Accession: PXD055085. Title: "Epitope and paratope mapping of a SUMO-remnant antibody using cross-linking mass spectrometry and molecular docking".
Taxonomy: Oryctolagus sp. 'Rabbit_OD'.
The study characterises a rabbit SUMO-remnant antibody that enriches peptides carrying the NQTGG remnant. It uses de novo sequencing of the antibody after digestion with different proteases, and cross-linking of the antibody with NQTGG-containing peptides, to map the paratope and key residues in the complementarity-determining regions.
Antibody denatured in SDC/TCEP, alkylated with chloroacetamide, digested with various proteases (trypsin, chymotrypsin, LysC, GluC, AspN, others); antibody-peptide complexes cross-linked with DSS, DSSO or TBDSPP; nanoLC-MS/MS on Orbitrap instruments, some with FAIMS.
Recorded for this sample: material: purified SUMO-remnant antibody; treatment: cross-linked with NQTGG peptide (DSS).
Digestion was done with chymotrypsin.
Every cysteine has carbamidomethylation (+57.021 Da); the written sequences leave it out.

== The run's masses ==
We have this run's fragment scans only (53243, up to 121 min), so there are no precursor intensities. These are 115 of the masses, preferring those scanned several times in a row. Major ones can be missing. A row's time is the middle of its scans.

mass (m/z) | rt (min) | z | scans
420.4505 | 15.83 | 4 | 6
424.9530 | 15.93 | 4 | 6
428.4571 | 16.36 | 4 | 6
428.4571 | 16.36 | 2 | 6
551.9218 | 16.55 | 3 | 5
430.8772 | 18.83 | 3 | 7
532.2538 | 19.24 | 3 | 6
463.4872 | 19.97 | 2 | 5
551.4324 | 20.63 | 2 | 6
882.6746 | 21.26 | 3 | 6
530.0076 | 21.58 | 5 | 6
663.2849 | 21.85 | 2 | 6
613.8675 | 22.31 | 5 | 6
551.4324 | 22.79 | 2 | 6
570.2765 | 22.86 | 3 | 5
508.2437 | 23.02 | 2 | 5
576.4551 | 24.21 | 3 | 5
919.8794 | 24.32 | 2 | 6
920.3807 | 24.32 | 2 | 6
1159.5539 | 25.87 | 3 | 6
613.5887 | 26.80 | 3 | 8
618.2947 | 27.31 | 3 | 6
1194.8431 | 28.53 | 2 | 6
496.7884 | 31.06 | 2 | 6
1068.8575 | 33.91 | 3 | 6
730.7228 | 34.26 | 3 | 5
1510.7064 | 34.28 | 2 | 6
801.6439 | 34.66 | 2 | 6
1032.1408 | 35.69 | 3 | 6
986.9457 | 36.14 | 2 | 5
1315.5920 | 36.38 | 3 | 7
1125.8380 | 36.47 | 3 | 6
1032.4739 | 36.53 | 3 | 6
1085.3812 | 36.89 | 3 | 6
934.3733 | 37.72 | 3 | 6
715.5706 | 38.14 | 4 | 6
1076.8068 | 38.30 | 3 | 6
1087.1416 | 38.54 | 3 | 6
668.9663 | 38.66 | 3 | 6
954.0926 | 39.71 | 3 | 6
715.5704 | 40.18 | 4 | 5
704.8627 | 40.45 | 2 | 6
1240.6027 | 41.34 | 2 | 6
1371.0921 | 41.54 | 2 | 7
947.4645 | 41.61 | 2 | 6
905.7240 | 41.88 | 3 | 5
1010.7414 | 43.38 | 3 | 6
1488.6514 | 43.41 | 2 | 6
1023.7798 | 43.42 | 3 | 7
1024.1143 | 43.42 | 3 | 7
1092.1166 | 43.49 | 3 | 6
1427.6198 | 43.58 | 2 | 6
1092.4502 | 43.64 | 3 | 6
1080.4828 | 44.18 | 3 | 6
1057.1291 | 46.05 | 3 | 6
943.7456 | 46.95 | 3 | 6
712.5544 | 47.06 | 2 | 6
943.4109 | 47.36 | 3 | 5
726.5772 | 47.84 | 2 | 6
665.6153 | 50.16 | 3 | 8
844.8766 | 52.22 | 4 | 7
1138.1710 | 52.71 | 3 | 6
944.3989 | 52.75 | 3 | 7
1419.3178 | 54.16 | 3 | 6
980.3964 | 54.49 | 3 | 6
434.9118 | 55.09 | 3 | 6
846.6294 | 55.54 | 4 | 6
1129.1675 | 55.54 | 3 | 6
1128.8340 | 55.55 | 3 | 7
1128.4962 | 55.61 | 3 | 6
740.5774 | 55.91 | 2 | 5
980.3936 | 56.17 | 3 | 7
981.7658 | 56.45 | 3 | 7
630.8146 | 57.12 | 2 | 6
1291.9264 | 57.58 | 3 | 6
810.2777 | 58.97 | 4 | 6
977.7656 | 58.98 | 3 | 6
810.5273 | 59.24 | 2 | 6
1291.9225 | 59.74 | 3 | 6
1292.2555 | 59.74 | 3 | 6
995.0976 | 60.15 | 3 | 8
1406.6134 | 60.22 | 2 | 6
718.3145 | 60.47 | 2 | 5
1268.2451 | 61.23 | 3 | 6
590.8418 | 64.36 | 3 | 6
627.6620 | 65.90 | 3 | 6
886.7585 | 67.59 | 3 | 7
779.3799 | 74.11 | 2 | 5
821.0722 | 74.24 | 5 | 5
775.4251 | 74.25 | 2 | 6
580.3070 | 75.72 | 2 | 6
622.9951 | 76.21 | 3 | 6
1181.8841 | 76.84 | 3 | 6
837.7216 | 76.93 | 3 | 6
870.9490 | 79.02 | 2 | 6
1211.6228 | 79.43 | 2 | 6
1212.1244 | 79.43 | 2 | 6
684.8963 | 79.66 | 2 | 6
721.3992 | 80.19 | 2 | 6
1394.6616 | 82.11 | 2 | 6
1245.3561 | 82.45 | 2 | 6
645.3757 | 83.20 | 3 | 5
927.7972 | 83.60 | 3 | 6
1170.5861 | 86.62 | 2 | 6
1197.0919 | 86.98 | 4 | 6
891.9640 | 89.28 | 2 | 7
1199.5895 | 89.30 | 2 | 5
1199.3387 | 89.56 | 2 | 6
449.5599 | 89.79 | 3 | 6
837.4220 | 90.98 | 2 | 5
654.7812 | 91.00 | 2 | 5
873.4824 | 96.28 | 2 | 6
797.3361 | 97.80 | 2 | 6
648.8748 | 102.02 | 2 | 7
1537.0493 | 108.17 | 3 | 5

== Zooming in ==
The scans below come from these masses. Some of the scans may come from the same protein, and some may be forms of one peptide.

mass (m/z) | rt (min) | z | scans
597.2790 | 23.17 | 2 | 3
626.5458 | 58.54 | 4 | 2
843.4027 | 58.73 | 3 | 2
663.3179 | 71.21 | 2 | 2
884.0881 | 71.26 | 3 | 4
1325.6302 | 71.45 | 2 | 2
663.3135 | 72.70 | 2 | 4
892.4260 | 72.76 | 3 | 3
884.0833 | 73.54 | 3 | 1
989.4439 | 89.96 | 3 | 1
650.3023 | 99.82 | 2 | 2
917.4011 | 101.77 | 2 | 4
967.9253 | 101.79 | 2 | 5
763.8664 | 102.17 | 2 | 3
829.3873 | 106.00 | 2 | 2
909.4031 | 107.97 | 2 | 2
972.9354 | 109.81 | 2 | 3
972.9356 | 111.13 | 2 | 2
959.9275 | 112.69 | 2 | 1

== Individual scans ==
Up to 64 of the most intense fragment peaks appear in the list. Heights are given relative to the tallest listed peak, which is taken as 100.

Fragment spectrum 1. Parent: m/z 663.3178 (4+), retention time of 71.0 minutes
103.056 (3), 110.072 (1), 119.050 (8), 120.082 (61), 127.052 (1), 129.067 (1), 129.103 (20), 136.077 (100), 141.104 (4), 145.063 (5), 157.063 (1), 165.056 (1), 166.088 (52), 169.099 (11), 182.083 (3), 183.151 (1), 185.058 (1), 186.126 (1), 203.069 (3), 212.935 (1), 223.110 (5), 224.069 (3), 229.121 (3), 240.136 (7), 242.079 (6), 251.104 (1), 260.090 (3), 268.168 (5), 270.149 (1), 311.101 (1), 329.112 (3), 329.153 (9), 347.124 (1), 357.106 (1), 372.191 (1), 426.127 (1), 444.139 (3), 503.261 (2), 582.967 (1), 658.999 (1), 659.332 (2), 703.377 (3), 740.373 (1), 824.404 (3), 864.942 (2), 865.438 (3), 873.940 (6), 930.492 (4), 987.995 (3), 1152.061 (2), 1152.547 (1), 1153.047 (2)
Possible peptides:
1. EKNGKAEDNYKTTPAVLDSDGSYF with an M+1 precursor, 90%
Protein: Ig gamma chain C region (P01870, Oryctolagus cuniculus)
Assignments: {"imm. F": 120.082, "int(GS-H2O)": 127.052, "imm. Y": 136.077, "int(PA-CO)": 141.104, "int(GS)": 145.063, "y1": 166.088, "int(PA)": 169.099, "int(DS-H2O)": 185.058, "int(GK)": 186.126, "int(DS)": 203.069, "int(SY-CO)": 223.110, "int(LD)": 229.121, "b2-H2O": 240.136, "int(SDG-H2O)": 242.079, "int(SY)": 251.104, "int(SDG)": 260.090, "int(PAV)": 268.168, "b5-H2O²⁺": 270.149, "y2": 329.153, "int(SDGS)": 347.124, "b3": 372.191, "b16³⁺": 582.967, "b18³⁺": 658.999, "b18³⁺ isotope": 659.332, "b13²⁺": 740.373, "b15²⁺": 824.404, "b16-H2O²⁺": 864.942, "b16-NH3²⁺": 865.438, "b16²⁺": 873.940, "b17²⁺": 930.492, "b18²⁺": 987.995, "b22-H2O²⁺": 1152.061, "b22-NH3²⁺": 1152.547, "b22-NH3²⁺ isotope": 1153.047}

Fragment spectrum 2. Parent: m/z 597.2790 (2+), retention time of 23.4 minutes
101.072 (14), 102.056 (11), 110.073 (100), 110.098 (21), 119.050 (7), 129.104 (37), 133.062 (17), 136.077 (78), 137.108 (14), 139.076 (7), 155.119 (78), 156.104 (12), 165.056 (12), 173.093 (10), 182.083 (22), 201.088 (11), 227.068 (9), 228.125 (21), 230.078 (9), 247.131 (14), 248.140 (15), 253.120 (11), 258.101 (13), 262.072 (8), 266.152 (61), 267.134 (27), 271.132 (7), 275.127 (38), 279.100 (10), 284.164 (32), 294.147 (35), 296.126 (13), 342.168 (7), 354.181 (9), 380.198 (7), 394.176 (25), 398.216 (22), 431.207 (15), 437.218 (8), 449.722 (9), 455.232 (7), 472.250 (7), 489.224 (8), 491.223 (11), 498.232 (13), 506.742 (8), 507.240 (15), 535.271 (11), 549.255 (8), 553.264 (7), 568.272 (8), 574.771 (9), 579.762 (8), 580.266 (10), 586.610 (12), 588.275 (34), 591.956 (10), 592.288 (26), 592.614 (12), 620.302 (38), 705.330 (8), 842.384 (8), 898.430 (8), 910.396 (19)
Possible peptides:
1. (+26.02)-EKNGKAEDNY, 40%
Protein: Ig gamma chain C region (P01870, Oryctolagus cuniculus), if the peptide is right
Assignments: {"imm. E": 102.056, "imm. Y": 136.077, "y1": 182.083, "b2-H2O": 266.152, "b2-NH3": 267.134, "y2-NH3": 279.100, "b2": 284.164, "y2": 296.126, "b3-H2O": 380.198, "b4-H2O": 437.218, "b8²⁺": 449.722, "b4": 455.232, "b9-NH3²⁺": 498.232, "b9²⁺": 506.742, "p-H2O²⁺": 588.275, "b8": 898.430, "y8": 910.396}

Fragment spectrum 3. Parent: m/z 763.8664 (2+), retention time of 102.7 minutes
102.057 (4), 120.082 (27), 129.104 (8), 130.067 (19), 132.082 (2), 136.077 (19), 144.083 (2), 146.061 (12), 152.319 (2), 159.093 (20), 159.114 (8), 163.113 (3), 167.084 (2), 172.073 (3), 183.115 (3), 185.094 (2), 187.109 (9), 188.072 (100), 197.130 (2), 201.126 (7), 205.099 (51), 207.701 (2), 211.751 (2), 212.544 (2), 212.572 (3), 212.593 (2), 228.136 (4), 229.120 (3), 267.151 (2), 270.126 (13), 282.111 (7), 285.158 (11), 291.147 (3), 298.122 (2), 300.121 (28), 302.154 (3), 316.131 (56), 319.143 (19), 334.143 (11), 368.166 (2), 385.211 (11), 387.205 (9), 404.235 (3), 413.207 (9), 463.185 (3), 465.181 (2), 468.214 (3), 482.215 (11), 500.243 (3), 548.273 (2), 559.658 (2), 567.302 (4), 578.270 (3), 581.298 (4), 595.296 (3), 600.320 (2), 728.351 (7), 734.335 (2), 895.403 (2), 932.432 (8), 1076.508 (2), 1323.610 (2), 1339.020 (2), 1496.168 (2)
Possible peptides:
1. INGFYPSDISVEW, 90%
Protein: Ig gamma chain C region (P01870, Oryctolagus cuniculus)
Assignments: {"imm. E": 102.057, "imm. F": 120.082, "imm. Y": 136.077, "imm. W": 159.093, "y1": 205.099, "b2": 228.136, "b3-H2O": 267.151, "int(PSD-H2O)": 282.111, "b3": 285.158, "int(PSD)": 300.121, "y2-H2O": 316.131, "int(NGF)": 319.143, "y2": 334.143, "int(GFY)": 368.166, "int(PSDI)": 413.207, "int(YPSD)": 463.185, "int(PSDIS)": 500.243, "a5": 567.302, "b5-NH3": 578.270, "b5": 595.296, "b10-H2O": 1076.508}

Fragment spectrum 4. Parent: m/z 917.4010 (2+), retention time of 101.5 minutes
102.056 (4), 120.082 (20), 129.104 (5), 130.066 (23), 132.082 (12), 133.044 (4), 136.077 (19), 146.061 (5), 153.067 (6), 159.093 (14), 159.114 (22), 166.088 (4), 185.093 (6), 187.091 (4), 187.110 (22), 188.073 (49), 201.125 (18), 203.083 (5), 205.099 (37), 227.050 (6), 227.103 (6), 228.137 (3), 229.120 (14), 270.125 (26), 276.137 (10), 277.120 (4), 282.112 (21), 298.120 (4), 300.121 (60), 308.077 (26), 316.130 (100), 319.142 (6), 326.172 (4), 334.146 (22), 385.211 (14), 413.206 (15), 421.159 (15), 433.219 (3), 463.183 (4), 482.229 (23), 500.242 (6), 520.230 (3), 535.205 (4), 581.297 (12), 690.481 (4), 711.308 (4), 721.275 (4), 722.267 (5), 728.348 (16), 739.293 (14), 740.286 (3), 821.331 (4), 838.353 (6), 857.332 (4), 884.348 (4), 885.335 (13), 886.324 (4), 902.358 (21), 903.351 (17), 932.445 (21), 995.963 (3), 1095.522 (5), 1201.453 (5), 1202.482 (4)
Compared with scan 3, this peptide measures about 307.07 Da heavier. The peaks in common include that scan's y1 and y2. Shifted by that mass: scan 3's b2 to 535.205 (b4 here), b5 to 902.358 (b7 here).
Possible peptides:
1. CM(+15.99)INGFYPSDISVEW, 99%
Protein: Ig gamma chain C region (P01870, Oryctolagus cuniculus)
Assignments: {"imm. E": 102.056, "imm. F": 120.082, "a1": 133.044, "imm. Y": 136.077, "imm. W": 159.093, "int(SV-CO)": 159.114, "int(PS)": 185.093, "int(SV)": 187.110, "int(IS)": 201.125, "y1": 205.099, "int(IN)": 228.137, "int(DI)": 229.120, "int(PSD-H2O)": 282.112, "int(PSD)": 300.121, "b2": 308.077, "y2-H2O": 316.130, "int(NGF)": 319.142, "y2": 334.146, "int(PSDI)": 413.206, "b3": 421.159, "y3": 433.219, "int(YPSD)": 463.183, "int(PSDIS)": 500.242, "b4": 535.205, "b6-H2O": 721.275, "b6-NH3": 722.267, "b6": 739.293, "b7-H2O": 884.348, "b7-NH3": 885.335, "b7": 902.358, "y8": 932.445, "y9": 1095.522, "b10": 1201.453}

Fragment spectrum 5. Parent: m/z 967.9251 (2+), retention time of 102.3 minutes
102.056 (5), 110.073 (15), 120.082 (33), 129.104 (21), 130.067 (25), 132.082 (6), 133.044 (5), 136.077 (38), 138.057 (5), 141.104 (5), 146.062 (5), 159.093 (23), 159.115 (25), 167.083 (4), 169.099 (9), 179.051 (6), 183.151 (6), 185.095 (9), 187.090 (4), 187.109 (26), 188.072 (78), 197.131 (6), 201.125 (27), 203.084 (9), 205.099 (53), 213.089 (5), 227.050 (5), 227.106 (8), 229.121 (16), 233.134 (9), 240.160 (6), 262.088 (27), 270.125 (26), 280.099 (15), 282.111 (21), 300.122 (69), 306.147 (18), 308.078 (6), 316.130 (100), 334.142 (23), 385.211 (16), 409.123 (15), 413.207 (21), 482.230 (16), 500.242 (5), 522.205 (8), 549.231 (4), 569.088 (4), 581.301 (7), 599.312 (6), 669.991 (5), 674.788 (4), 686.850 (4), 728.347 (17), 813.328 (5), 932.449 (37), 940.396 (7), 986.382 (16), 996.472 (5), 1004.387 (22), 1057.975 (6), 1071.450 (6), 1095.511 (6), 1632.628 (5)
Compared with scan 4, this peptide measures about 101.05 Da heavier. Recurring here: scan 4's y1, y2, y8 and y9. Shifted by that mass: scan 4's b2 to 409.123 (b3 here), b3 to 522.205 (b4 here).
Possible peptides:
1. TCM(+15.99)INGFYPSDISVEW, 90%
Protein: Ig gamma chain C region (P01870, Oryctolagus cuniculus)
Assignments: {"imm. E": 102.056, "imm. F": 120.082, "imm. C(cam)": 133.044, "imm. Y": 136.077, "imm. W": 159.093, "y1-H2O": 187.090, "y1": 205.099, "b2": 262.088, "int(PSD-H2O)": 282.111, "int(PSD)": 300.122, "y2-H2O": 316.130, "y2": 334.142, "b3": 409.123, "int(PSDI)": 413.207, "int(PSDIS)": 500.242, "b4": 522.205, "int(PSDISV)": 599.312, "y8": 932.449, "b8-NH3": 986.382, "y9": 1095.511}

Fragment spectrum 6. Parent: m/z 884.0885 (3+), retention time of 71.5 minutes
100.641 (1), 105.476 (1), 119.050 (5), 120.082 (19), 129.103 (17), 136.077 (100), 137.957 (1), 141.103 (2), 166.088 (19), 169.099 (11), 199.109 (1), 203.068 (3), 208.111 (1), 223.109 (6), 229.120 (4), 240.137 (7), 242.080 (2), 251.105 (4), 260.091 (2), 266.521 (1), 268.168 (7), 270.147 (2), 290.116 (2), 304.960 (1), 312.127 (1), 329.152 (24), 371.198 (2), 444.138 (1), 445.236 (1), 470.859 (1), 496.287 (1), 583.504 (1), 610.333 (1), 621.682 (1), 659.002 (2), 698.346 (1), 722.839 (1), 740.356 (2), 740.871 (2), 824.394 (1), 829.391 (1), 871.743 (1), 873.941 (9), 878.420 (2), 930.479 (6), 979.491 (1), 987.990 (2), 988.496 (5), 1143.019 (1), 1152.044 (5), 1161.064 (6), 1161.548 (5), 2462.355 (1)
Possible peptides:
1. EKNGKAEDNYKTTPAVLDSDGSYF with an M+1 precursor, 90%
Protein: Ig gamma chain C region (P01870, Oryctolagus cuniculus)
Assignments: {"imm. F": 120.082, "imm. Y": 136.077, "int(PA-CO)": 141.103, "y1": 166.088, "int(PA)": 169.099, "int(TP)": 199.109, "int(DS)": 203.068, "int(SY-CO)": 223.109, "int(LD)": 229.120, "b2-H2O": 240.137, "int(SDG-H2O)": 242.080, "int(SY)": 251.105, "int(SDG)": 260.091, "int(PAV)": 268.168, "b5-H2O²⁺": 270.147, "y2": 329.152, "b6-H2O": 610.333, "b13²⁺": 740.356, "b15²⁺": 824.394, "b16²⁺": 873.941, "b17²⁺": 930.479, "b18-NH3²⁺": 979.491, "b18²⁺": 987.990, "b18²⁺ isotope": 988.496, "b22-H2O²⁺": 1152.044, "b22²⁺": 1161.064}

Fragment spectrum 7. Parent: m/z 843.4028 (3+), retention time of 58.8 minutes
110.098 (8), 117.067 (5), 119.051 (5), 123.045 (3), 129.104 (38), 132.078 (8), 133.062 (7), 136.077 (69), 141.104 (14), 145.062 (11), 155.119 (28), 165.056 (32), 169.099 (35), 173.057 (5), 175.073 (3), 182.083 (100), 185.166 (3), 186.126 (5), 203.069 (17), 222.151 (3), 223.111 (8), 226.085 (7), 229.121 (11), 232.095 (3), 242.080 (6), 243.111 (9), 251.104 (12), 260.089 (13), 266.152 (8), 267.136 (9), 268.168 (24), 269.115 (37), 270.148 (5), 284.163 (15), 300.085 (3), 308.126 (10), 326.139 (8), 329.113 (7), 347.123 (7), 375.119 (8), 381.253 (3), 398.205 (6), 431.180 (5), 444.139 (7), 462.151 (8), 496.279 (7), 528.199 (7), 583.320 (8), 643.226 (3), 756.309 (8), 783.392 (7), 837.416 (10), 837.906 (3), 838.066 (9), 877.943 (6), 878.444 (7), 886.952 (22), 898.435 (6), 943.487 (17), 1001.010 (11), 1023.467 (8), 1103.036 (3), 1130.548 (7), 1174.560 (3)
Possible peptides:
1. (+26.02)-EKNGKAEDNYKTTPAVLDSDGSY, 85%
Protein: Ig gamma chain C region (P01870, Oryctolagus cuniculus)
Assignments: {"int(GS-CO)": 117.067, "imm. Y": 136.077, "int(PA-CO)": 141.104, "int(GS)": 145.062, "int(PA)": 169.099, "int(DG)": 173.057, "int(DS-CO)": 175.073, "y1": 182.083, "int(GK)": 186.126, "int(DS)": 203.069, "int(LD)": 229.121, "int(SDG-H2O)": 242.080, "y2-H2O": 251.104, "int(SDG)": 260.089, "b2-H2O": 266.152, "b2-NH3": 267.136, "int(PAV)": 268.168, "y2": 269.115, "int(TPA)": 270.148, "b2": 284.163, "y3-H2O": 308.126, "y3": 326.139, "int(SDGS)": 347.123, "int(DSDG)": 375.119, "int(PAVL)": 381.253, "b3": 398.205, "int(LDSD)": 431.180, "int(PAVLD)": 496.279, "y5": 528.199, "b5": 583.320, "y6": 643.226, "y7": 756.309, "b15²⁺": 837.416, "b16-H2O²⁺": 877.943, "b16-NH3²⁺": 878.444, "b16²⁺": 886.952, "b8": 898.435, "b17²⁺": 943.487, "b18²⁺": 1001.010, "y10": 1023.467, "b21²⁺": 1130.548}

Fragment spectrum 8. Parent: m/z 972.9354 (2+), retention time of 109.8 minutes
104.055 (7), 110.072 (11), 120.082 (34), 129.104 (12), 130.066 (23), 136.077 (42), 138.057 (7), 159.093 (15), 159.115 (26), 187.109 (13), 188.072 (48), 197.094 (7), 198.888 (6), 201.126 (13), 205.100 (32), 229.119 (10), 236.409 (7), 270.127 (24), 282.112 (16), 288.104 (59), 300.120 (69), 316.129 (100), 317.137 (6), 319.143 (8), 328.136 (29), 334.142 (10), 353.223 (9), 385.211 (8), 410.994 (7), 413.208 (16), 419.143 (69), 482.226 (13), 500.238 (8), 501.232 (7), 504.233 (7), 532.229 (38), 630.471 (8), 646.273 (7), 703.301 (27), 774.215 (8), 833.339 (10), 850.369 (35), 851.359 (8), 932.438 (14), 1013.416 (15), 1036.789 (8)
Compared with scan 5, the neutral mass is about 10.02 Da heavier. The peaks in common include scan 5's y1, y2 and y8. Moved by the same mass: scan 5's b3 to 419.143, b4 to 532.229.
Possible peptides:
1. (+26.02)-TCMINGFYPSDISVEW, 90%
Protein: Ig gamma chain C region (P01870, Oryctolagus cuniculus)
Assignments: {"imm. M": 104.055, "imm. F": 120.082, "imm. Y": 136.077, "imm. W": 159.093, "int(SV-CO)": 159.115, "int(SV)": 187.109, "int(IS)": 201.126, "y1": 205.100, "int(DI)": 229.119, "int(PSD-H2O)": 282.112, "b2": 288.104, "int(PSD)": 300.120, "y2-H2O": 316.129, "int(NGF)": 319.143, "y2": 334.142, "int(PSDI)": 413.208, "b3": 419.143, "int(PSDIS)": 500.238, "a4": 504.233, "b4": 532.229, "b5": 646.273, "b6": 703.301, "b7-NH3": 833.339, "b7": 850.369, "y8": 932.438, "b8": 1013.416}

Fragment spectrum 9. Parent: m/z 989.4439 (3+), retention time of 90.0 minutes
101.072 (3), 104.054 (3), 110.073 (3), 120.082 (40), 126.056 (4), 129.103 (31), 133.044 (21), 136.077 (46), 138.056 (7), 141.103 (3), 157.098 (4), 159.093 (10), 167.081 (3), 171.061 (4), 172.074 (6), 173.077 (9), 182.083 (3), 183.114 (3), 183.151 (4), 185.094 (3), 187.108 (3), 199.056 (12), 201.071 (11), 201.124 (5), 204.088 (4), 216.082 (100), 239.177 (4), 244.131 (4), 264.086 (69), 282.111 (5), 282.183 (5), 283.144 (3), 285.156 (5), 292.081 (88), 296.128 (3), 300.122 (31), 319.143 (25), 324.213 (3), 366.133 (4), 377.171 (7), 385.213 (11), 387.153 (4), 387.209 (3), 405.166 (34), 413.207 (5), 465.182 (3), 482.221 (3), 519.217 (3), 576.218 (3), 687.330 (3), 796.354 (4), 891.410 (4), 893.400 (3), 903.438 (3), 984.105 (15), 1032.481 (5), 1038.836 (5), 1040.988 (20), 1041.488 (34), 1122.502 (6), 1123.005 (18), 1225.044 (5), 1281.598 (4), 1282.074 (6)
Possible peptides:
1. CMINGFYPSDISVEWEKNGKAEDNY, 90%
Protein: Ig gamma chain C region (P01870, Oryctolagus cuniculus)
Assignments: {"imm. M": 104.054, "imm. F": 120.082, "a1": 133.044, "imm. Y": 136.077, "int(PS-CO)": 157.098, "imm. W": 159.093, "int(PS-H2O)": 167.081, "int(NG)": 172.074, "y1": 182.083, "int(IS-H2O)": 183.114, "int(PS)": 185.094, "int(SV)": 187.108, "int(IS)": 201.124, "a2": 264.086, "int(PSD-H2O)": 282.111, "int(ING)": 285.156, "b2": 292.081, "y2": 296.128, "int(PSD)": 300.122, "int(NGF)": 319.143, "a3": 377.171, "b3-H2O": 387.153, "b3": 405.166, "int(PSDI)": 413.207, "b4": 519.217, "y7": 796.354, "y18-NH3²⁺": 1032.481, "y18²⁺": 1040.988, "y18²⁺ isotope": 1041.488, "y19²⁺": 1122.502, "y22²⁺": 1281.598}

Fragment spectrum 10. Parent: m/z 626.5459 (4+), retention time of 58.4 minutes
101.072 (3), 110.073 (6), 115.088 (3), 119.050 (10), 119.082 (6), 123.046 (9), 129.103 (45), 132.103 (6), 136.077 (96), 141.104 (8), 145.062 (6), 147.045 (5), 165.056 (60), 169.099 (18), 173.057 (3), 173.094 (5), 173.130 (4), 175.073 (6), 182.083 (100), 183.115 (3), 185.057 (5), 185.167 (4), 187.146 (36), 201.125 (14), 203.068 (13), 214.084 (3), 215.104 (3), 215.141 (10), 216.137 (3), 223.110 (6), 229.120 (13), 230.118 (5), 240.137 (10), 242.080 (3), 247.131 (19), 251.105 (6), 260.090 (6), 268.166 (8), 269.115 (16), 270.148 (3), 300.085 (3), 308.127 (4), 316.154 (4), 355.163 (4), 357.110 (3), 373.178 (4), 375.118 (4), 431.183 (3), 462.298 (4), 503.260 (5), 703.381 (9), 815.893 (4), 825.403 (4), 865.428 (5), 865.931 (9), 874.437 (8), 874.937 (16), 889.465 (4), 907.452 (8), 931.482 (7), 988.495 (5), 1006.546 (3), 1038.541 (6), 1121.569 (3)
Compared with scan 7, this peptide measures about 25.03 Da lighter. Shared peaks include scan 7's y1 and y2. Shifted by that mass, divided by the ion's charge: scan 7's b3 to 373.178, b16²⁺ to 874.437, b18²⁺ to 988.495.
Possible peptides:
1. EKN(+0.98)GKAEDNYKTTPAVLDSDGSY, 85%
Protein: Ig gamma chain C region (P01870, Oryctolagus cuniculus)
Assignments: {"imm. Y": 136.077, "y1": 182.083, "b2-H2O": 240.137, "int(SDG-H2O)": 242.080, "y2-H2O": 251.105, "int(SDG)": 260.090, "y2": 269.115, "int(TPA)": 270.148, "y3-H2O": 308.127, "int(LDS)": 316.154, "b3-H2O": 355.163, "b3": 373.178, "int(DSDG)": 375.118, "int(LDSD)": 431.183, "y15²⁺": 815.893, "b16-H2O²⁺": 865.428, "b16-NH3²⁺": 865.931, "b16²⁺": 874.437, "b16²⁺ isotope": 874.937, "b18²⁺": 988.495}

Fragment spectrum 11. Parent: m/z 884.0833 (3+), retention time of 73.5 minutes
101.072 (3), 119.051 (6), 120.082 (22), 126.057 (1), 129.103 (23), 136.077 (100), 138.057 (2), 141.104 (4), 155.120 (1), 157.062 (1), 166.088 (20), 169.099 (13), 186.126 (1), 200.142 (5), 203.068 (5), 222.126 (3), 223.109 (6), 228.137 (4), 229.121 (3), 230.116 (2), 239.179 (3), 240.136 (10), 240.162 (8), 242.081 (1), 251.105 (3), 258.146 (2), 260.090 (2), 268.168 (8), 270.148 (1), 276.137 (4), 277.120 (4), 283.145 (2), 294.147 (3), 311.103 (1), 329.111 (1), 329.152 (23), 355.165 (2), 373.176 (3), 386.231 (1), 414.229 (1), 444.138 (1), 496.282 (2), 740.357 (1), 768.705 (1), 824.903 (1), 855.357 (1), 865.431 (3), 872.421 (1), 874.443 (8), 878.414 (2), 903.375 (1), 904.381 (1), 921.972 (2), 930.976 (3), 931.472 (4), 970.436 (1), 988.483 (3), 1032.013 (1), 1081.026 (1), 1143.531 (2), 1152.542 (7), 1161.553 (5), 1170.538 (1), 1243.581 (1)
Against scan 10, this peptide measures about 147.07 Da heavier. The peaks in common include that scan's b3, b16²⁺ and b18²⁺. Moved by the same mass: scan 10's y1 to 329.152 (y2 here).
Possible peptides:
1. EKN(+0.98)GKAEDNYKTTPAVLDSDGSYF, 80%
Protein: Ig gamma chain C region (P01870, Oryctolagus cuniculus), if the peptide is right
Assignments: {"imm. F": 120.082, "imm. Y": 136.077, "int(PA-CO)": 141.104, "y1": 166.088, "int(PA)": 169.099, "int(GK)": 186.126, "int(KA)": 200.142, "int(DS)": 203.068, "int(SY-CO)": 223.109, "int(LD)": 229.121, "b2-H2O": 240.136, "int(SDG-H2O)": 242.081, "int(SY)": 251.105, "b2": 258.146, "int(SDG)": 260.090, "int(PAV)": 268.168, "int(TPA)": 270.148, "y2": 329.152, "b3-H2O": 355.165, "b3": 373.176, "int(PAVLD)": 496.282, "b7-H2O": 740.357, "b15²⁺": 824.903, "b16-H2O²⁺": 865.431, "b16²⁺": 874.443, "p-NH3³⁺": 878.414, "y8": 903.375, "y8 isotope": 904.381, "b17-H2O²⁺": 921.972, "b17²⁺": 930.976, "b17²⁺ isotope": 931.472, "b9-NH3": 970.436, "b18²⁺": 988.483, "b19²⁺": 1032.013, "b20-NH3²⁺": 1081.026, "y11-H2O": 1152.542, "b22²⁺": 1161.553, "y11": 1170.538}

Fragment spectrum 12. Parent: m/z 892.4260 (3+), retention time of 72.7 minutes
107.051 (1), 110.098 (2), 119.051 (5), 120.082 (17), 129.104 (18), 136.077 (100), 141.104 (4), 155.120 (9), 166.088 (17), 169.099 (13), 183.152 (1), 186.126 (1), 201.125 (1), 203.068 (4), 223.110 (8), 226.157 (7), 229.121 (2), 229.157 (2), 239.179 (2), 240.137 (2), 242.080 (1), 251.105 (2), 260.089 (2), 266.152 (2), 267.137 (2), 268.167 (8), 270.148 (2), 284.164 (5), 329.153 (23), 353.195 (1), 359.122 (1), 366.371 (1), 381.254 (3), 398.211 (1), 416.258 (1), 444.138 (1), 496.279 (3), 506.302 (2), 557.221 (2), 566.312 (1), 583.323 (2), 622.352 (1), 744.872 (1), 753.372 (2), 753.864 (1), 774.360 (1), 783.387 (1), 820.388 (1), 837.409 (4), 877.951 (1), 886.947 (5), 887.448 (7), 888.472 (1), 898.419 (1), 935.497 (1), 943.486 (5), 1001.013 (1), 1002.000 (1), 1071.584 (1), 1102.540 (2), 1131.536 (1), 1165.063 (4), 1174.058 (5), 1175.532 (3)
Compared with scan 7, this peptide measures about 147.07 Da heavier. Recurring here: that scan's b2, b3, b5, b8, b15²⁺, b16²⁺, b17²⁺ and b18²⁺. Moved by the same mass: scan 7's y1 to 329.153 (y2 here).
Possible peptides:
1. (+26.02)-EKNGKAEDNYKTTPAVLDSDGSYF, 85%
Protein: Ig gamma chain C region (P01870, Oryctolagus cuniculus)
Assignments: {"imm. F": 120.082, "imm. Y": 136.077, "int(PA-CO)": 141.104, "y1": 166.088, "int(PA)": 169.099, "int(GK)": 186.126, "int(LD-CO)": 201.125, "int(DS)": 203.068, "int(SY-CO)": 223.110, "int(LD)": 229.121, "int(SDG-H2O)": 242.080, "int(SY)": 251.105, "int(SDG)": 260.089, "b2-H2O": 266.152, "b2-NH3": 267.137, "int(PAV)": 268.167, "int(TPA)": 270.148, "b2": 284.164, "y2": 329.153, "int(EDN)": 359.122, "int(PAVL)": 381.254, "b3": 398.211, "int(PAVLD)": 496.279, "b5": 583.323, "b13²⁺": 753.372, "b7": 783.387, "b15²⁺": 837.409, "b16-H2O²⁺": 877.951, "b16²⁺": 886.947, "b16²⁺ isotope": 887.448, "b8": 898.419, "b17²⁺": 943.486, "b18²⁺": 1001.013, "b22-H2O²⁺": 1165.063, "b22²⁺": 1174.058, "b10": 1175.532}

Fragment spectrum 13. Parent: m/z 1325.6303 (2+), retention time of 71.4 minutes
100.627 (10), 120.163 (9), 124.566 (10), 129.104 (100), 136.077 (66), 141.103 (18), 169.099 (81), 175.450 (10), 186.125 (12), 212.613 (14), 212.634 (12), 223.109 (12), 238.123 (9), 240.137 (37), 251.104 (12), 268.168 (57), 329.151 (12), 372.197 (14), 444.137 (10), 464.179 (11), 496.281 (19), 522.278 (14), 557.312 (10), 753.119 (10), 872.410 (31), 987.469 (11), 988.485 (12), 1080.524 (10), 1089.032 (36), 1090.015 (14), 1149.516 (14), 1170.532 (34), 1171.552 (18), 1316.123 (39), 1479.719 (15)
Possible peptides:
1. EKNGKAEDNYKTTPAVLDSDGSYF with an M+1 precursor, 90%
Protein: Ig gamma chain C region (P01870, Oryctolagus cuniculus)
Assignments: {"imm. Y": 136.077, "b2-H2O": 240.137, "int(PAV)": 268.168, "y2": 329.151, "b3": 372.197, "int(PAVLD)": 496.281, "b5": 557.312, "b8": 872.410, "b20-NH3²⁺": 1080.524, "b20²⁺": 1089.032, "b10": 1149.516, "y11": 1170.532, "p-H2O²⁺": 1316.123, "b13": 1479.719}

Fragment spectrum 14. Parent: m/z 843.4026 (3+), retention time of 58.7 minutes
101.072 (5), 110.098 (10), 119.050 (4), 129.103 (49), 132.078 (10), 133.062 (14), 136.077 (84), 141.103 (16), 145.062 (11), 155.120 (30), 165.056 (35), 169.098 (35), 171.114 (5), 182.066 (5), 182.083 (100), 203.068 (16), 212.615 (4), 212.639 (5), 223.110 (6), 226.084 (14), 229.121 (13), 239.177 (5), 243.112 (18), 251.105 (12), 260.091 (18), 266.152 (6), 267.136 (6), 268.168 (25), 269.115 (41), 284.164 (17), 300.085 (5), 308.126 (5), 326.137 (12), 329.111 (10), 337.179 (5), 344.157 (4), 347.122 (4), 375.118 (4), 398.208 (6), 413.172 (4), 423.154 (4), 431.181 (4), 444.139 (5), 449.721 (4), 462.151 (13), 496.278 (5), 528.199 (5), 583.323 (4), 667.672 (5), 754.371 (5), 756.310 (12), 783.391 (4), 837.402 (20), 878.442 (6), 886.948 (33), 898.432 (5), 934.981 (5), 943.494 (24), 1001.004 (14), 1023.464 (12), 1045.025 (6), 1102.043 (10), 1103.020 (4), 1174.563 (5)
Same precursor as scan 7 and at about the same time. The peaks in common include scan 7's b17²⁺, b18²⁺, y1, y2, y3, y5, y7 and y10.
Possible peptides:
1. (+26.02)-EKNGKAEDNYKTTPAVLDSDGSY, 85%
Protein: Ig gamma chain C region (P01870, Oryctolagus cuniculus)
Assignments: {"imm. Y": 136.077, "int(PA-CO)": 141.103, "int(GS)": 145.062, "int(PA)": 169.098, "int(AV)": 171.114, "y1": 182.083, "int(DS)": 203.068, "int(LD)": 229.121, "y2-H2O": 251.105, "int(SDG)": 260.091, "b2-H2O": 266.152, "b2-NH3": 267.136, "int(PAV)": 268.168, "y2": 269.115, "b2": 284.164, "y3-H2O": 308.126, "y3": 326.137, "int(SDGS)": 347.122, "int(DSDG)": 375.118, "b3": 398.208, "y4-H2O": 423.154, "int(LDSD)": 431.181, "b8²⁺": 449.721, "int(PAVLD)": 496.278, "y5": 528.199, "b5": 583.323, "y7": 756.310, "b16-NH3²⁺": 878.442, "b16²⁺": 886.948, "b8": 898.432, "b17-NH3²⁺": 934.981, "b17²⁺": 943.494, "b18²⁺": 1001.004, "y10": 1023.464, "b20²⁺": 1102.043}

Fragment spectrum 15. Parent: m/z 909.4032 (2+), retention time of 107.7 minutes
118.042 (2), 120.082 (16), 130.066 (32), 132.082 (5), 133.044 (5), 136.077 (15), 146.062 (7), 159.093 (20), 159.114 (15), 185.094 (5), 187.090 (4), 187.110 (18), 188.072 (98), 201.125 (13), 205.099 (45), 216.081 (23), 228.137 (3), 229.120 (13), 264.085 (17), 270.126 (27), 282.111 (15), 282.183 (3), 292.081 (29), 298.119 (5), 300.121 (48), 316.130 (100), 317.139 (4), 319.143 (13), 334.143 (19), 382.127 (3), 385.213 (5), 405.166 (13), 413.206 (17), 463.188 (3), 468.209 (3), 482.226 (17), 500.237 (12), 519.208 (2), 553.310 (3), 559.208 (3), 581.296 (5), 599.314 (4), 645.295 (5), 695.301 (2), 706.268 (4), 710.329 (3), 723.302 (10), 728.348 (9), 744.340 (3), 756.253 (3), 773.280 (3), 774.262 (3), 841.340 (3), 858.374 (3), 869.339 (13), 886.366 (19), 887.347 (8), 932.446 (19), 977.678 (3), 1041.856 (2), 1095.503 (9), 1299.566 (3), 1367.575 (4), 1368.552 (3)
Compared with scan 4, this peptide measures about 16.00 Da lighter. The peaks in common include that scan's y1, y2, y8 and y9. Shifted by that mass: scan 4's b2 to 292.081, b3 to 405.166, b4 to 519.208, b6 to 723.302, b7 to 886.366.
Possible peptides:
1. CMINGFYPSDISVEW, 99%
Protein: Ig gamma chain C region (P01870, Oryctolagus cuniculus)
Assignments: {"imm. F": 120.082, "a1": 133.044, "imm. Y": 136.077, "imm. W": 159.093, "int(SV-CO)": 159.114, "int(PS)": 185.094, "y1-H2O": 187.090, "int(SV)": 187.110, "int(IS)": 201.125, "y1": 205.099, "int(IN)": 228.137, "int(DI)": 229.120, "a2": 264.085, "int(PSD-H2O)": 282.111, "b2": 292.081, "int(PSD)": 300.121, "y2-H2O": 316.130, "int(NGF)": 319.143, "y2": 334.143, "b3": 405.166, "int(PSDI)": 413.206, "int(YPSD)": 463.188, "int(PSDIS)": 500.237, "b4": 519.208, "b5-NH3": 559.208, "int(PSDISV)": 599.314, "b6": 723.302, "a7": 858.374, "b7-NH3": 869.339, "b7": 886.366, "y8": 932.446, "y9": 1095.503}

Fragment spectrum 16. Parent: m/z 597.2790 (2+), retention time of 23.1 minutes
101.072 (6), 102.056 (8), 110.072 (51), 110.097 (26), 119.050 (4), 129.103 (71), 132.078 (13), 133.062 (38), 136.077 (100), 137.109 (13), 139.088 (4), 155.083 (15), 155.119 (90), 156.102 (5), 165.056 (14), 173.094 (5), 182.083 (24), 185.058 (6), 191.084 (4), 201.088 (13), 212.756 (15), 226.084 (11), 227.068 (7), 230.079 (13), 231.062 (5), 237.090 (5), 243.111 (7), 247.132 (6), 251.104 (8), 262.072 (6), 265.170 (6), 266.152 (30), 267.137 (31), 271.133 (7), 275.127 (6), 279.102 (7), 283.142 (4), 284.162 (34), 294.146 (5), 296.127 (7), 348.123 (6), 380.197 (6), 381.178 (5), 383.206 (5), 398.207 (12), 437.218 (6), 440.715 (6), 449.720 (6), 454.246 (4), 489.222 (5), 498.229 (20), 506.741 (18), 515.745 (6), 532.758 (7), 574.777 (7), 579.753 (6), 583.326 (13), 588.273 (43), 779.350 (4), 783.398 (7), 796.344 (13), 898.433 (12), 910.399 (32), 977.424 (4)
Relative to scan 14, this peptide measures about 1334.64 Da lighter. The peaks in common include that scan's b2, b3, b5, b8, b8²⁺ and y1.
Possible peptides:
1. (+26.02)-EKNGKAEDNY, 90%
Protein: Ig gamma chain C region (P01870, Oryctolagus cuniculus)
Assignments: {"imm. E": 102.056, "imm. Y": 136.077, "int(AE-CO)": 173.094, "y1": 182.083, "int(AE)": 201.088, "int(DN)": 230.079, "b2-H2O": 266.152, "b2-NH3": 267.137, "y2-NH3": 279.102, "b2": 284.162, "y2": 296.127, "b3-H2O": 380.197, "b3-NH3": 381.178, "b3": 398.207, "b4-H2O": 437.218, "b8-H2O²⁺": 440.715, "b8²⁺": 449.720, "b9-NH3²⁺": 498.229, "b9²⁺": 506.741, "b5": 583.326, "p-H2O²⁺": 588.273, "b7": 783.398, "y7": 796.344, "b8": 898.433, "y8": 910.399}

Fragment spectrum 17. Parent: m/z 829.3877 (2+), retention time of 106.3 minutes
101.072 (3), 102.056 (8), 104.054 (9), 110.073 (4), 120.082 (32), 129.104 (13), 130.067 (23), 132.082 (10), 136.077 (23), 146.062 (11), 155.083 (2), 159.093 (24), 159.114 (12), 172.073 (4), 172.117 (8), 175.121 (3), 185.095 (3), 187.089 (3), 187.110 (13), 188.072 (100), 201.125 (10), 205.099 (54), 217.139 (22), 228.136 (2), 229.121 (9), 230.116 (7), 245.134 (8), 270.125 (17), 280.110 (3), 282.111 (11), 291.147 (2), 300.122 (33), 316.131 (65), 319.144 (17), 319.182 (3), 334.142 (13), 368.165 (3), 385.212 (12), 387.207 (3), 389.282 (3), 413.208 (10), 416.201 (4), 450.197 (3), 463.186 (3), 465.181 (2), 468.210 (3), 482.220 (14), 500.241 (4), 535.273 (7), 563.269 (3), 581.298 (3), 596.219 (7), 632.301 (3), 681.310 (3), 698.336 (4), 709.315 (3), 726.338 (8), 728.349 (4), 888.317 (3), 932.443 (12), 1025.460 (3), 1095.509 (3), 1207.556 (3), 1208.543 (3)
Against scan 3, this peptide measures about 131.04 Da heavier. Shared peaks include that scan's y1 and y2. Moved by the same mass: scan 3's b3 to 416.201 (b4 here), b5 to 726.338 (b6 here).
Possible peptides:
1. MINGFYPSDISVEW, 99%
Protein: Ig gamma chain C region (P01870, Oryctolagus cuniculus)
Assignments: {"imm. E": 102.056, "imm. M": 104.054, "imm. F": 120.082, "imm. Y": 136.077, "imm. W": 159.093, "int(SV-CO)": 159.114, "int(NG)": 172.073, "int(PS)": 185.095, "y1-H2O": 187.089, "int(SV)": 187.110, "int(IS)": 201.125, "y1": 205.099, "a2": 217.139, "int(IN)": 228.136, "int(DI)": 229.121, "b2": 245.134, "int(PSD-H2O)": 282.111, "int(PSD)": 300.122, "y2-H2O": 316.131, "int(NGF)": 319.144, "y2": 334.142, "int(GFY)": 368.165, "int(PSDI)": 413.208, "b4": 416.201, "int(YPSD)": 463.186, "int(PSDIS)": 500.241, "a5": 535.273, "b5": 563.269, "a6": 698.336, "b6": 726.338, "y8": 932.443, "y9": 1095.509, "b11-H2O": 1207.556, "b11-NH3": 1208.543}

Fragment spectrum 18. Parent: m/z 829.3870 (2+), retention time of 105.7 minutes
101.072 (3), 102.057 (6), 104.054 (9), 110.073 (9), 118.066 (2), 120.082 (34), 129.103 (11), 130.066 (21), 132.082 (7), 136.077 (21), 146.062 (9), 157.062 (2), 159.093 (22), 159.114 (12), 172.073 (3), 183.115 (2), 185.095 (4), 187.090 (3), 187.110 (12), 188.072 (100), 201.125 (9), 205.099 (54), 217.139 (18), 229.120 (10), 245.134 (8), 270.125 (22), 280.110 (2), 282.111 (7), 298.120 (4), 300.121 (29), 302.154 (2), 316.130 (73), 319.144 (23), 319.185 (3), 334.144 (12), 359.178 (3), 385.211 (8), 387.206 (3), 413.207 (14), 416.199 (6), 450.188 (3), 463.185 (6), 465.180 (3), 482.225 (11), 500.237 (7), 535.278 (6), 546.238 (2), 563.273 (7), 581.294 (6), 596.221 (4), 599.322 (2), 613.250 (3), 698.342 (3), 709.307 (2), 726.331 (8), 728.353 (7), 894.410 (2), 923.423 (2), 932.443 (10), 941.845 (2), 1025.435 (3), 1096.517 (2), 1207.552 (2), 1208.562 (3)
Same precursor as scan 17. The peaks in common include that scan's b2, b4, b5, b6, y1, y2 and y8.
Possible peptides:
1. MINGFYPSDISVEW, 99%
Protein: Ig gamma chain C region (P01870, Oryctolagus cuniculus)
Assignments: {"imm. E": 102.057, "imm. M": 104.054, "imm. F": 120.082, "imm. Y": 136.077, "imm. W": 159.093, "int(SV-CO)": 159.114, "int(NG)": 172.073, "int(IS-H2O)": 183.115, "int(PS)": 185.095, "int(SV)": 187.110, "int(IS)": 201.125, "y1": 205.099, "a2": 217.139, "int(DI)": 229.120, "b2": 245.134, "int(PSD-H2O)": 282.111, "int(PSD)": 300.121, "y2-H2O": 316.130, "int(NGF)": 319.144, "y2": 334.144, "b3": 359.178, "int(PSDI)": 413.207, "b4": 416.199, "int(YPSD)": 463.185, "int(PSDIS)": 500.237, "a5": 535.278, "b5-NH3": 546.238, "b5": 563.273, "a6": 698.342, "b6-NH3": 709.307, "b6": 726.331, "y8": 932.443, "b11-H2O": 1207.552, "b11-H2O isotope": 1208.562}

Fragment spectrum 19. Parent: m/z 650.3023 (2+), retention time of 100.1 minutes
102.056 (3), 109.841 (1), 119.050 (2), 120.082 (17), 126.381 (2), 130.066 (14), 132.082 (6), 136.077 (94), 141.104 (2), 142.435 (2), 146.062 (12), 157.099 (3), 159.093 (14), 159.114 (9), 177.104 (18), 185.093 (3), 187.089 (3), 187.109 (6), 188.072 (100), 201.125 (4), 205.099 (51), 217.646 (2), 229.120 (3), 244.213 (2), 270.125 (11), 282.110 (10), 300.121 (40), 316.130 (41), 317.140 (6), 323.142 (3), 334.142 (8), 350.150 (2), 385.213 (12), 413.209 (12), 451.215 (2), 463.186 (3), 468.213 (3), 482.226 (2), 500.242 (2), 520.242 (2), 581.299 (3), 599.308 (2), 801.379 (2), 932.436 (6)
Relative to scan 18, this peptide measures about 358.17 Da lighter. Shared peaks include scan 18's y2 and y8. Moved by the same mass: that scan's b5 to 205.099 (b2 here).
Possible peptides:
1. GFYPSDISVEW, 80%
Protein: Ig gamma chain C region (P01870, Oryctolagus cuniculus), if the peptide is right
Assignments: {"imm. E": 102.056, "imm. F": 120.082, "imm. Y": 136.077, "int(PS-CO)": 157.099, "imm. W": 159.093, "int(SV-CO)": 159.114, "a2": 177.104, "int(PS)": 185.093, "b2-H2O": 187.089, "int(SV)": 187.109, "int(IS)": 201.125, "b2": 205.099, "int(DI)": 229.120, "int(PSD-H2O)": 282.110, "int(PSD)": 300.121, "y2-H2O": 316.130, "y2": 334.142, "b3-H2O": 350.150, "int(YPSD)": 463.186, "y4": 520.242, "y8": 932.436}

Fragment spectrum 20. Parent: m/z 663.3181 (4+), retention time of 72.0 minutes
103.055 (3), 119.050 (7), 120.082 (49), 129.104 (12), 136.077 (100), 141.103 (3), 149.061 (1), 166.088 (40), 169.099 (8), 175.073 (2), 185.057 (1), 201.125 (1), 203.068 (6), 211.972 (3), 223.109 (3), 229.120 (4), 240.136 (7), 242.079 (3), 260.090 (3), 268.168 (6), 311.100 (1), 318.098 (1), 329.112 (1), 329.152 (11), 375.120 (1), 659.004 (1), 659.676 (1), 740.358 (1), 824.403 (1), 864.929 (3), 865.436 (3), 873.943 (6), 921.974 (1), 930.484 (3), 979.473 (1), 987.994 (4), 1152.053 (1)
Possible peptides:
1. EKNGKAEDNYKTTPAVLDSDGSYF with an M+1 precursor, 90%
Protein: Ig gamma chain C region (P01870, Oryctolagus cuniculus)
Assignments: {"imm. F": 120.082, "imm. Y": 136.077, "int(PA-CO)": 141.103, "y1": 166.088, "int(PA)": 169.099, "int(DS-CO)": 175.073, "int(DS-H2O)": 185.057, "int(LD-CO)": 201.125, "int(DS)": 203.068, "int(LD)": 229.120, "b2-H2O": 240.136, "int(SDG-H2O)": 242.079, "int(SDG)": 260.090, "int(PAV)": 268.168, "int(DSD)": 318.098, "y2": 329.152, "int(DSDG)": 375.120, "b18³⁺": 659.004, "b13²⁺": 740.358, "b15²⁺": 824.403, "b16-H2O²⁺": 864.929, "b16-NH3²⁺": 865.436, "b16²⁺": 873.943, "b17-NH3²⁺": 921.974, "b17²⁺": 930.484, "b18-NH3²⁺": 979.473, "b18²⁺": 987.994, "b22-H2O²⁺": 1152.053}

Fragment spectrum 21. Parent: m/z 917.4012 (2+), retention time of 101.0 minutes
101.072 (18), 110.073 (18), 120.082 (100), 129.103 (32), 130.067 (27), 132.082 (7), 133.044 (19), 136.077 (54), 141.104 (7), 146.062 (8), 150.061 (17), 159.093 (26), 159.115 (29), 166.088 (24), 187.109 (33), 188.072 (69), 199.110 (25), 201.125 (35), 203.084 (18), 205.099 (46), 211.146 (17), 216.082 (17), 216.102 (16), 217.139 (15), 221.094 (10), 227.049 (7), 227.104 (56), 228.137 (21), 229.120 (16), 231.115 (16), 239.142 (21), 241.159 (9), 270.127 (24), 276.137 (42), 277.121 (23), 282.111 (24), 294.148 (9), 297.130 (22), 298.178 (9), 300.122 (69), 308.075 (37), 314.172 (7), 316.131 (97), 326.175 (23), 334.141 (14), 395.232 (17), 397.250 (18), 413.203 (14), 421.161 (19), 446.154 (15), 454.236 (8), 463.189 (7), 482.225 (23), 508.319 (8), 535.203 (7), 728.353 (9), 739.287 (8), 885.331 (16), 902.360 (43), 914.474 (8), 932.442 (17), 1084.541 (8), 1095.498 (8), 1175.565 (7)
Same precursor as scan 4. Shared peaks include that scan's b3, b4, b6, b7, y1, y2, y8 and y9.
Possible peptides:
1. CM(+15.99)INGFYPSDISVEW, 99%
Protein: Ig gamma chain C region (P01870, Oryctolagus cuniculus)
Assignments: {"imm. F": 120.082, "a1": 133.044, "imm. Y": 136.077, "imm. W": 159.093, "y1": 205.099, "int(PSD-H2O)": 282.111, "int(PSD)": 300.122, "b2": 308.075, "y2-H2O": 316.131, "y2": 334.141, "int(PSDI)": 413.203, "b3": 421.161, "b4": 535.203, "b6": 739.287, "b7-NH3": 885.331, "b7": 902.360, "y8": 932.442, "y9": 1095.498}

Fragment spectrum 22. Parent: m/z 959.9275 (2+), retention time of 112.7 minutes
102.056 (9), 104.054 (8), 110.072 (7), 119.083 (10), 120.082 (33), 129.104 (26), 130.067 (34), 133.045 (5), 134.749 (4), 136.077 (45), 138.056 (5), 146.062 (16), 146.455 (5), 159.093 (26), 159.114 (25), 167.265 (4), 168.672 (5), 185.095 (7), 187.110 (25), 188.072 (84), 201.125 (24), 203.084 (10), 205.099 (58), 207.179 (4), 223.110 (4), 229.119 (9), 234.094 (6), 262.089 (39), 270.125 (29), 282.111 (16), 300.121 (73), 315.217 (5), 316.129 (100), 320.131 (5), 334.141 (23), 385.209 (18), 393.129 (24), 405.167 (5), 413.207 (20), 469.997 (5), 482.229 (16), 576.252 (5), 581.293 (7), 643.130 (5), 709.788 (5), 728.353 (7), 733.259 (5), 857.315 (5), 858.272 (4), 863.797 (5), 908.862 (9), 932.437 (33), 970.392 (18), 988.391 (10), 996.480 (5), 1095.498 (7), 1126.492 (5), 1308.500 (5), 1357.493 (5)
Relative to scan 5, this peptide measures about 16.00 Da lighter. The peaks in common include scan 5's b2, y1, y2, y8 and y9. Shifted by that mass: scan 5's b3 to 393.129.
Possible peptides:
1. TCMINGFYPSDISVEW, 90%
Protein: Ig gamma chain C region (P01870, Oryctolagus cuniculus)
Assignments: {"imm. E": 102.056, "imm. M": 104.054, "imm. F": 120.082, "imm. C(cam)": 133.045, "imm. Y": 136.077, "imm. W": 159.093, "int(SV-CO)": 159.114, "int(PS)": 185.095, "int(SV)": 187.110, "int(IS)": 201.125, "y1": 205.099, "int(DI)": 229.119, "a2": 234.094, "b2": 262.089, "int(PSD-H2O)": 282.111, "int(PSD)": 300.121, "y2-H2O": 316.129, "y2": 334.141, "b3": 393.129, "int(CMI)": 405.167, "int(PSDI)": 413.207, "y8": 932.437, "b8-NH3": 970.392, "y9": 1095.498}

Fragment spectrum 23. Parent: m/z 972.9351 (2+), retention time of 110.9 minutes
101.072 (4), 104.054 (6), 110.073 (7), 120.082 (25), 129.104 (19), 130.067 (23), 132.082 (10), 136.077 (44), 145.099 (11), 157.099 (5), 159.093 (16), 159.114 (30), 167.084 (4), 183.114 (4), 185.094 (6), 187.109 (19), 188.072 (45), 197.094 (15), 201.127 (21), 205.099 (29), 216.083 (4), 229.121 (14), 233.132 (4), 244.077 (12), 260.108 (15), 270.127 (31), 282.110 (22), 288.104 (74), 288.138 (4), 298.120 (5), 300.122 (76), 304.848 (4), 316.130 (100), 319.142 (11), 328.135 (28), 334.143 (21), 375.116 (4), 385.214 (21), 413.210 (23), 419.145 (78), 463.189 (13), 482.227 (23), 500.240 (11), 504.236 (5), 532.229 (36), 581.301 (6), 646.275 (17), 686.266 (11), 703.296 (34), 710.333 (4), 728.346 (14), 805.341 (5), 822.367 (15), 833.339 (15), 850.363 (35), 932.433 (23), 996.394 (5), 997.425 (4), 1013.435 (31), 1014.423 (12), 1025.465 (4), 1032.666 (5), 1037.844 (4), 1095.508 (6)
The same precursor as scan 8. Shared peaks include that scan's b3, b4, b5, b6, b7, b8, y1 and y2.
Possible peptides:
1. (+26.02)-TCMINGFYPSDISVEW, 90%
Protein: Ig gamma chain C region (P01870, Oryctolagus cuniculus)
Assignments: {"imm. M": 104.054, "imm. F": 120.082, "imm. Y": 136.077, "int(PS-CO)": 157.099, "imm. W": 159.093, "int(SV-CO)": 159.114, "int(PS-H2O)": 167.084, "int(IS-H2O)": 183.114, "int(PS)": 185.094, "int(SV)": 187.109, "int(IS)": 201.127, "y1": 205.099, "int(DI)": 229.121, "a2": 260.108, "int(PSD-H2O)": 282.110, "b2": 288.104, "int(PSD)": 300.122, "y2-H2O": 316.130, "int(NGF)": 319.142, "y2": 334.143, "int(PSDI)": 413.210, "b3": 419.145, "int(YPSD)": 463.189, "int(PSDIS)": 500.240, "a4": 504.236, "b4": 532.229, "b5": 646.275, "b6-NH3": 686.266, "b6": 703.296, "a7": 822.367, "b7-NH3": 833.339, "b7": 850.363, "b8": 1013.435, "y9": 1095.508}

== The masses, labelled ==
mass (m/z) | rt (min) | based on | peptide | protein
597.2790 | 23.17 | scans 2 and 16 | (+26.02)-EKNGKAEDNY | Ig gamma chain C region (P01870)
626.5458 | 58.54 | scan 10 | EKN(+0.98)GKAEDNYKTTPAVLDSDGSY | Ig gamma chain C region (P01870)
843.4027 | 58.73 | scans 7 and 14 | (+26.02)-EKNGKAEDNYKTTPAVLDSDGSY | Ig gamma chain C region (P01870)
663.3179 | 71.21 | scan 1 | EKNGKAEDNYKTTPAVLDSDGSYF with an M+1 precursor | Ig gamma chain C region (P01870)
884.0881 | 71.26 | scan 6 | EKNGKAEDNYKTTPAVLDSDGSYF with an M+1 precursor | Ig gamma chain C region (P01870)
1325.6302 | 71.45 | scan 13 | EKNGKAEDNYKTTPAVLDSDGSYF with an M+1 precursor | Ig gamma chain C region (P01870)
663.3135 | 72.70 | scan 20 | EKNGKAEDNYKTTPAVLDSDGSYF with an M+1 precursor | Ig gamma chain C region (P01870)
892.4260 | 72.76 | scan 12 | (+26.02)-EKNGKAEDNYKTTPAVLDSDGSYF | Ig gamma chain C region (P01870)
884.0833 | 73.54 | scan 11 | EKN(+0.98)GKAEDNYKTTPAVLDSDGSYF (uncertain) | Ig gamma chain C region (P01870), if the peptide is right
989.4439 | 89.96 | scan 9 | CMINGFYPSDISVEWEKNGKAEDNY | Ig gamma chain C region (P01870)
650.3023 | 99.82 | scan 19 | GFYPSDISVEW (uncertain) | Ig gamma chain C region (P01870), if the peptide is right
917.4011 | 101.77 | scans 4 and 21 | CM(+15.99)INGFYPSDISVEW | Ig gamma chain C region (P01870)
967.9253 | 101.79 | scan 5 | TCM(+15.99)INGFYPSDISVEW | Ig gamma chain C region (P01870)
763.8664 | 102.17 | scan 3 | INGFYPSDISVEW | Ig gamma chain C region (P01870)
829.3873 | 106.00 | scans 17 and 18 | MINGFYPSDISVEW | Ig gamma chain C region (P01870)
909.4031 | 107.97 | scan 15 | CMINGFYPSDISVEW | Ig gamma chain C region (P01870)
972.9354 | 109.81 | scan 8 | (+26.02)-TCMINGFYPSDISVEW | Ig gamma chain C region (P01870)
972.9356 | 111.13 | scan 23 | (+26.02)-TCMINGFYPSDISVEW | Ig gamma chain C region (P01870)
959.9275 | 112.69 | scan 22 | TCMINGFYPSDISVEW | Ig gamma chain C region (P01870)

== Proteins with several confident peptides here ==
- Scans 1, 3, 4, 5, 6, 7, 8, 9, 10, 12, 13, 14, 15, 16, 17, 18, 20, 21, 22 and 23: 8 peptides of Ig gamma chain C region (P01870, Oryctolagus cuniculus). These scans cover residues 242-281 of its 323 residues. Scans 2, 11 and 19 may belong here too.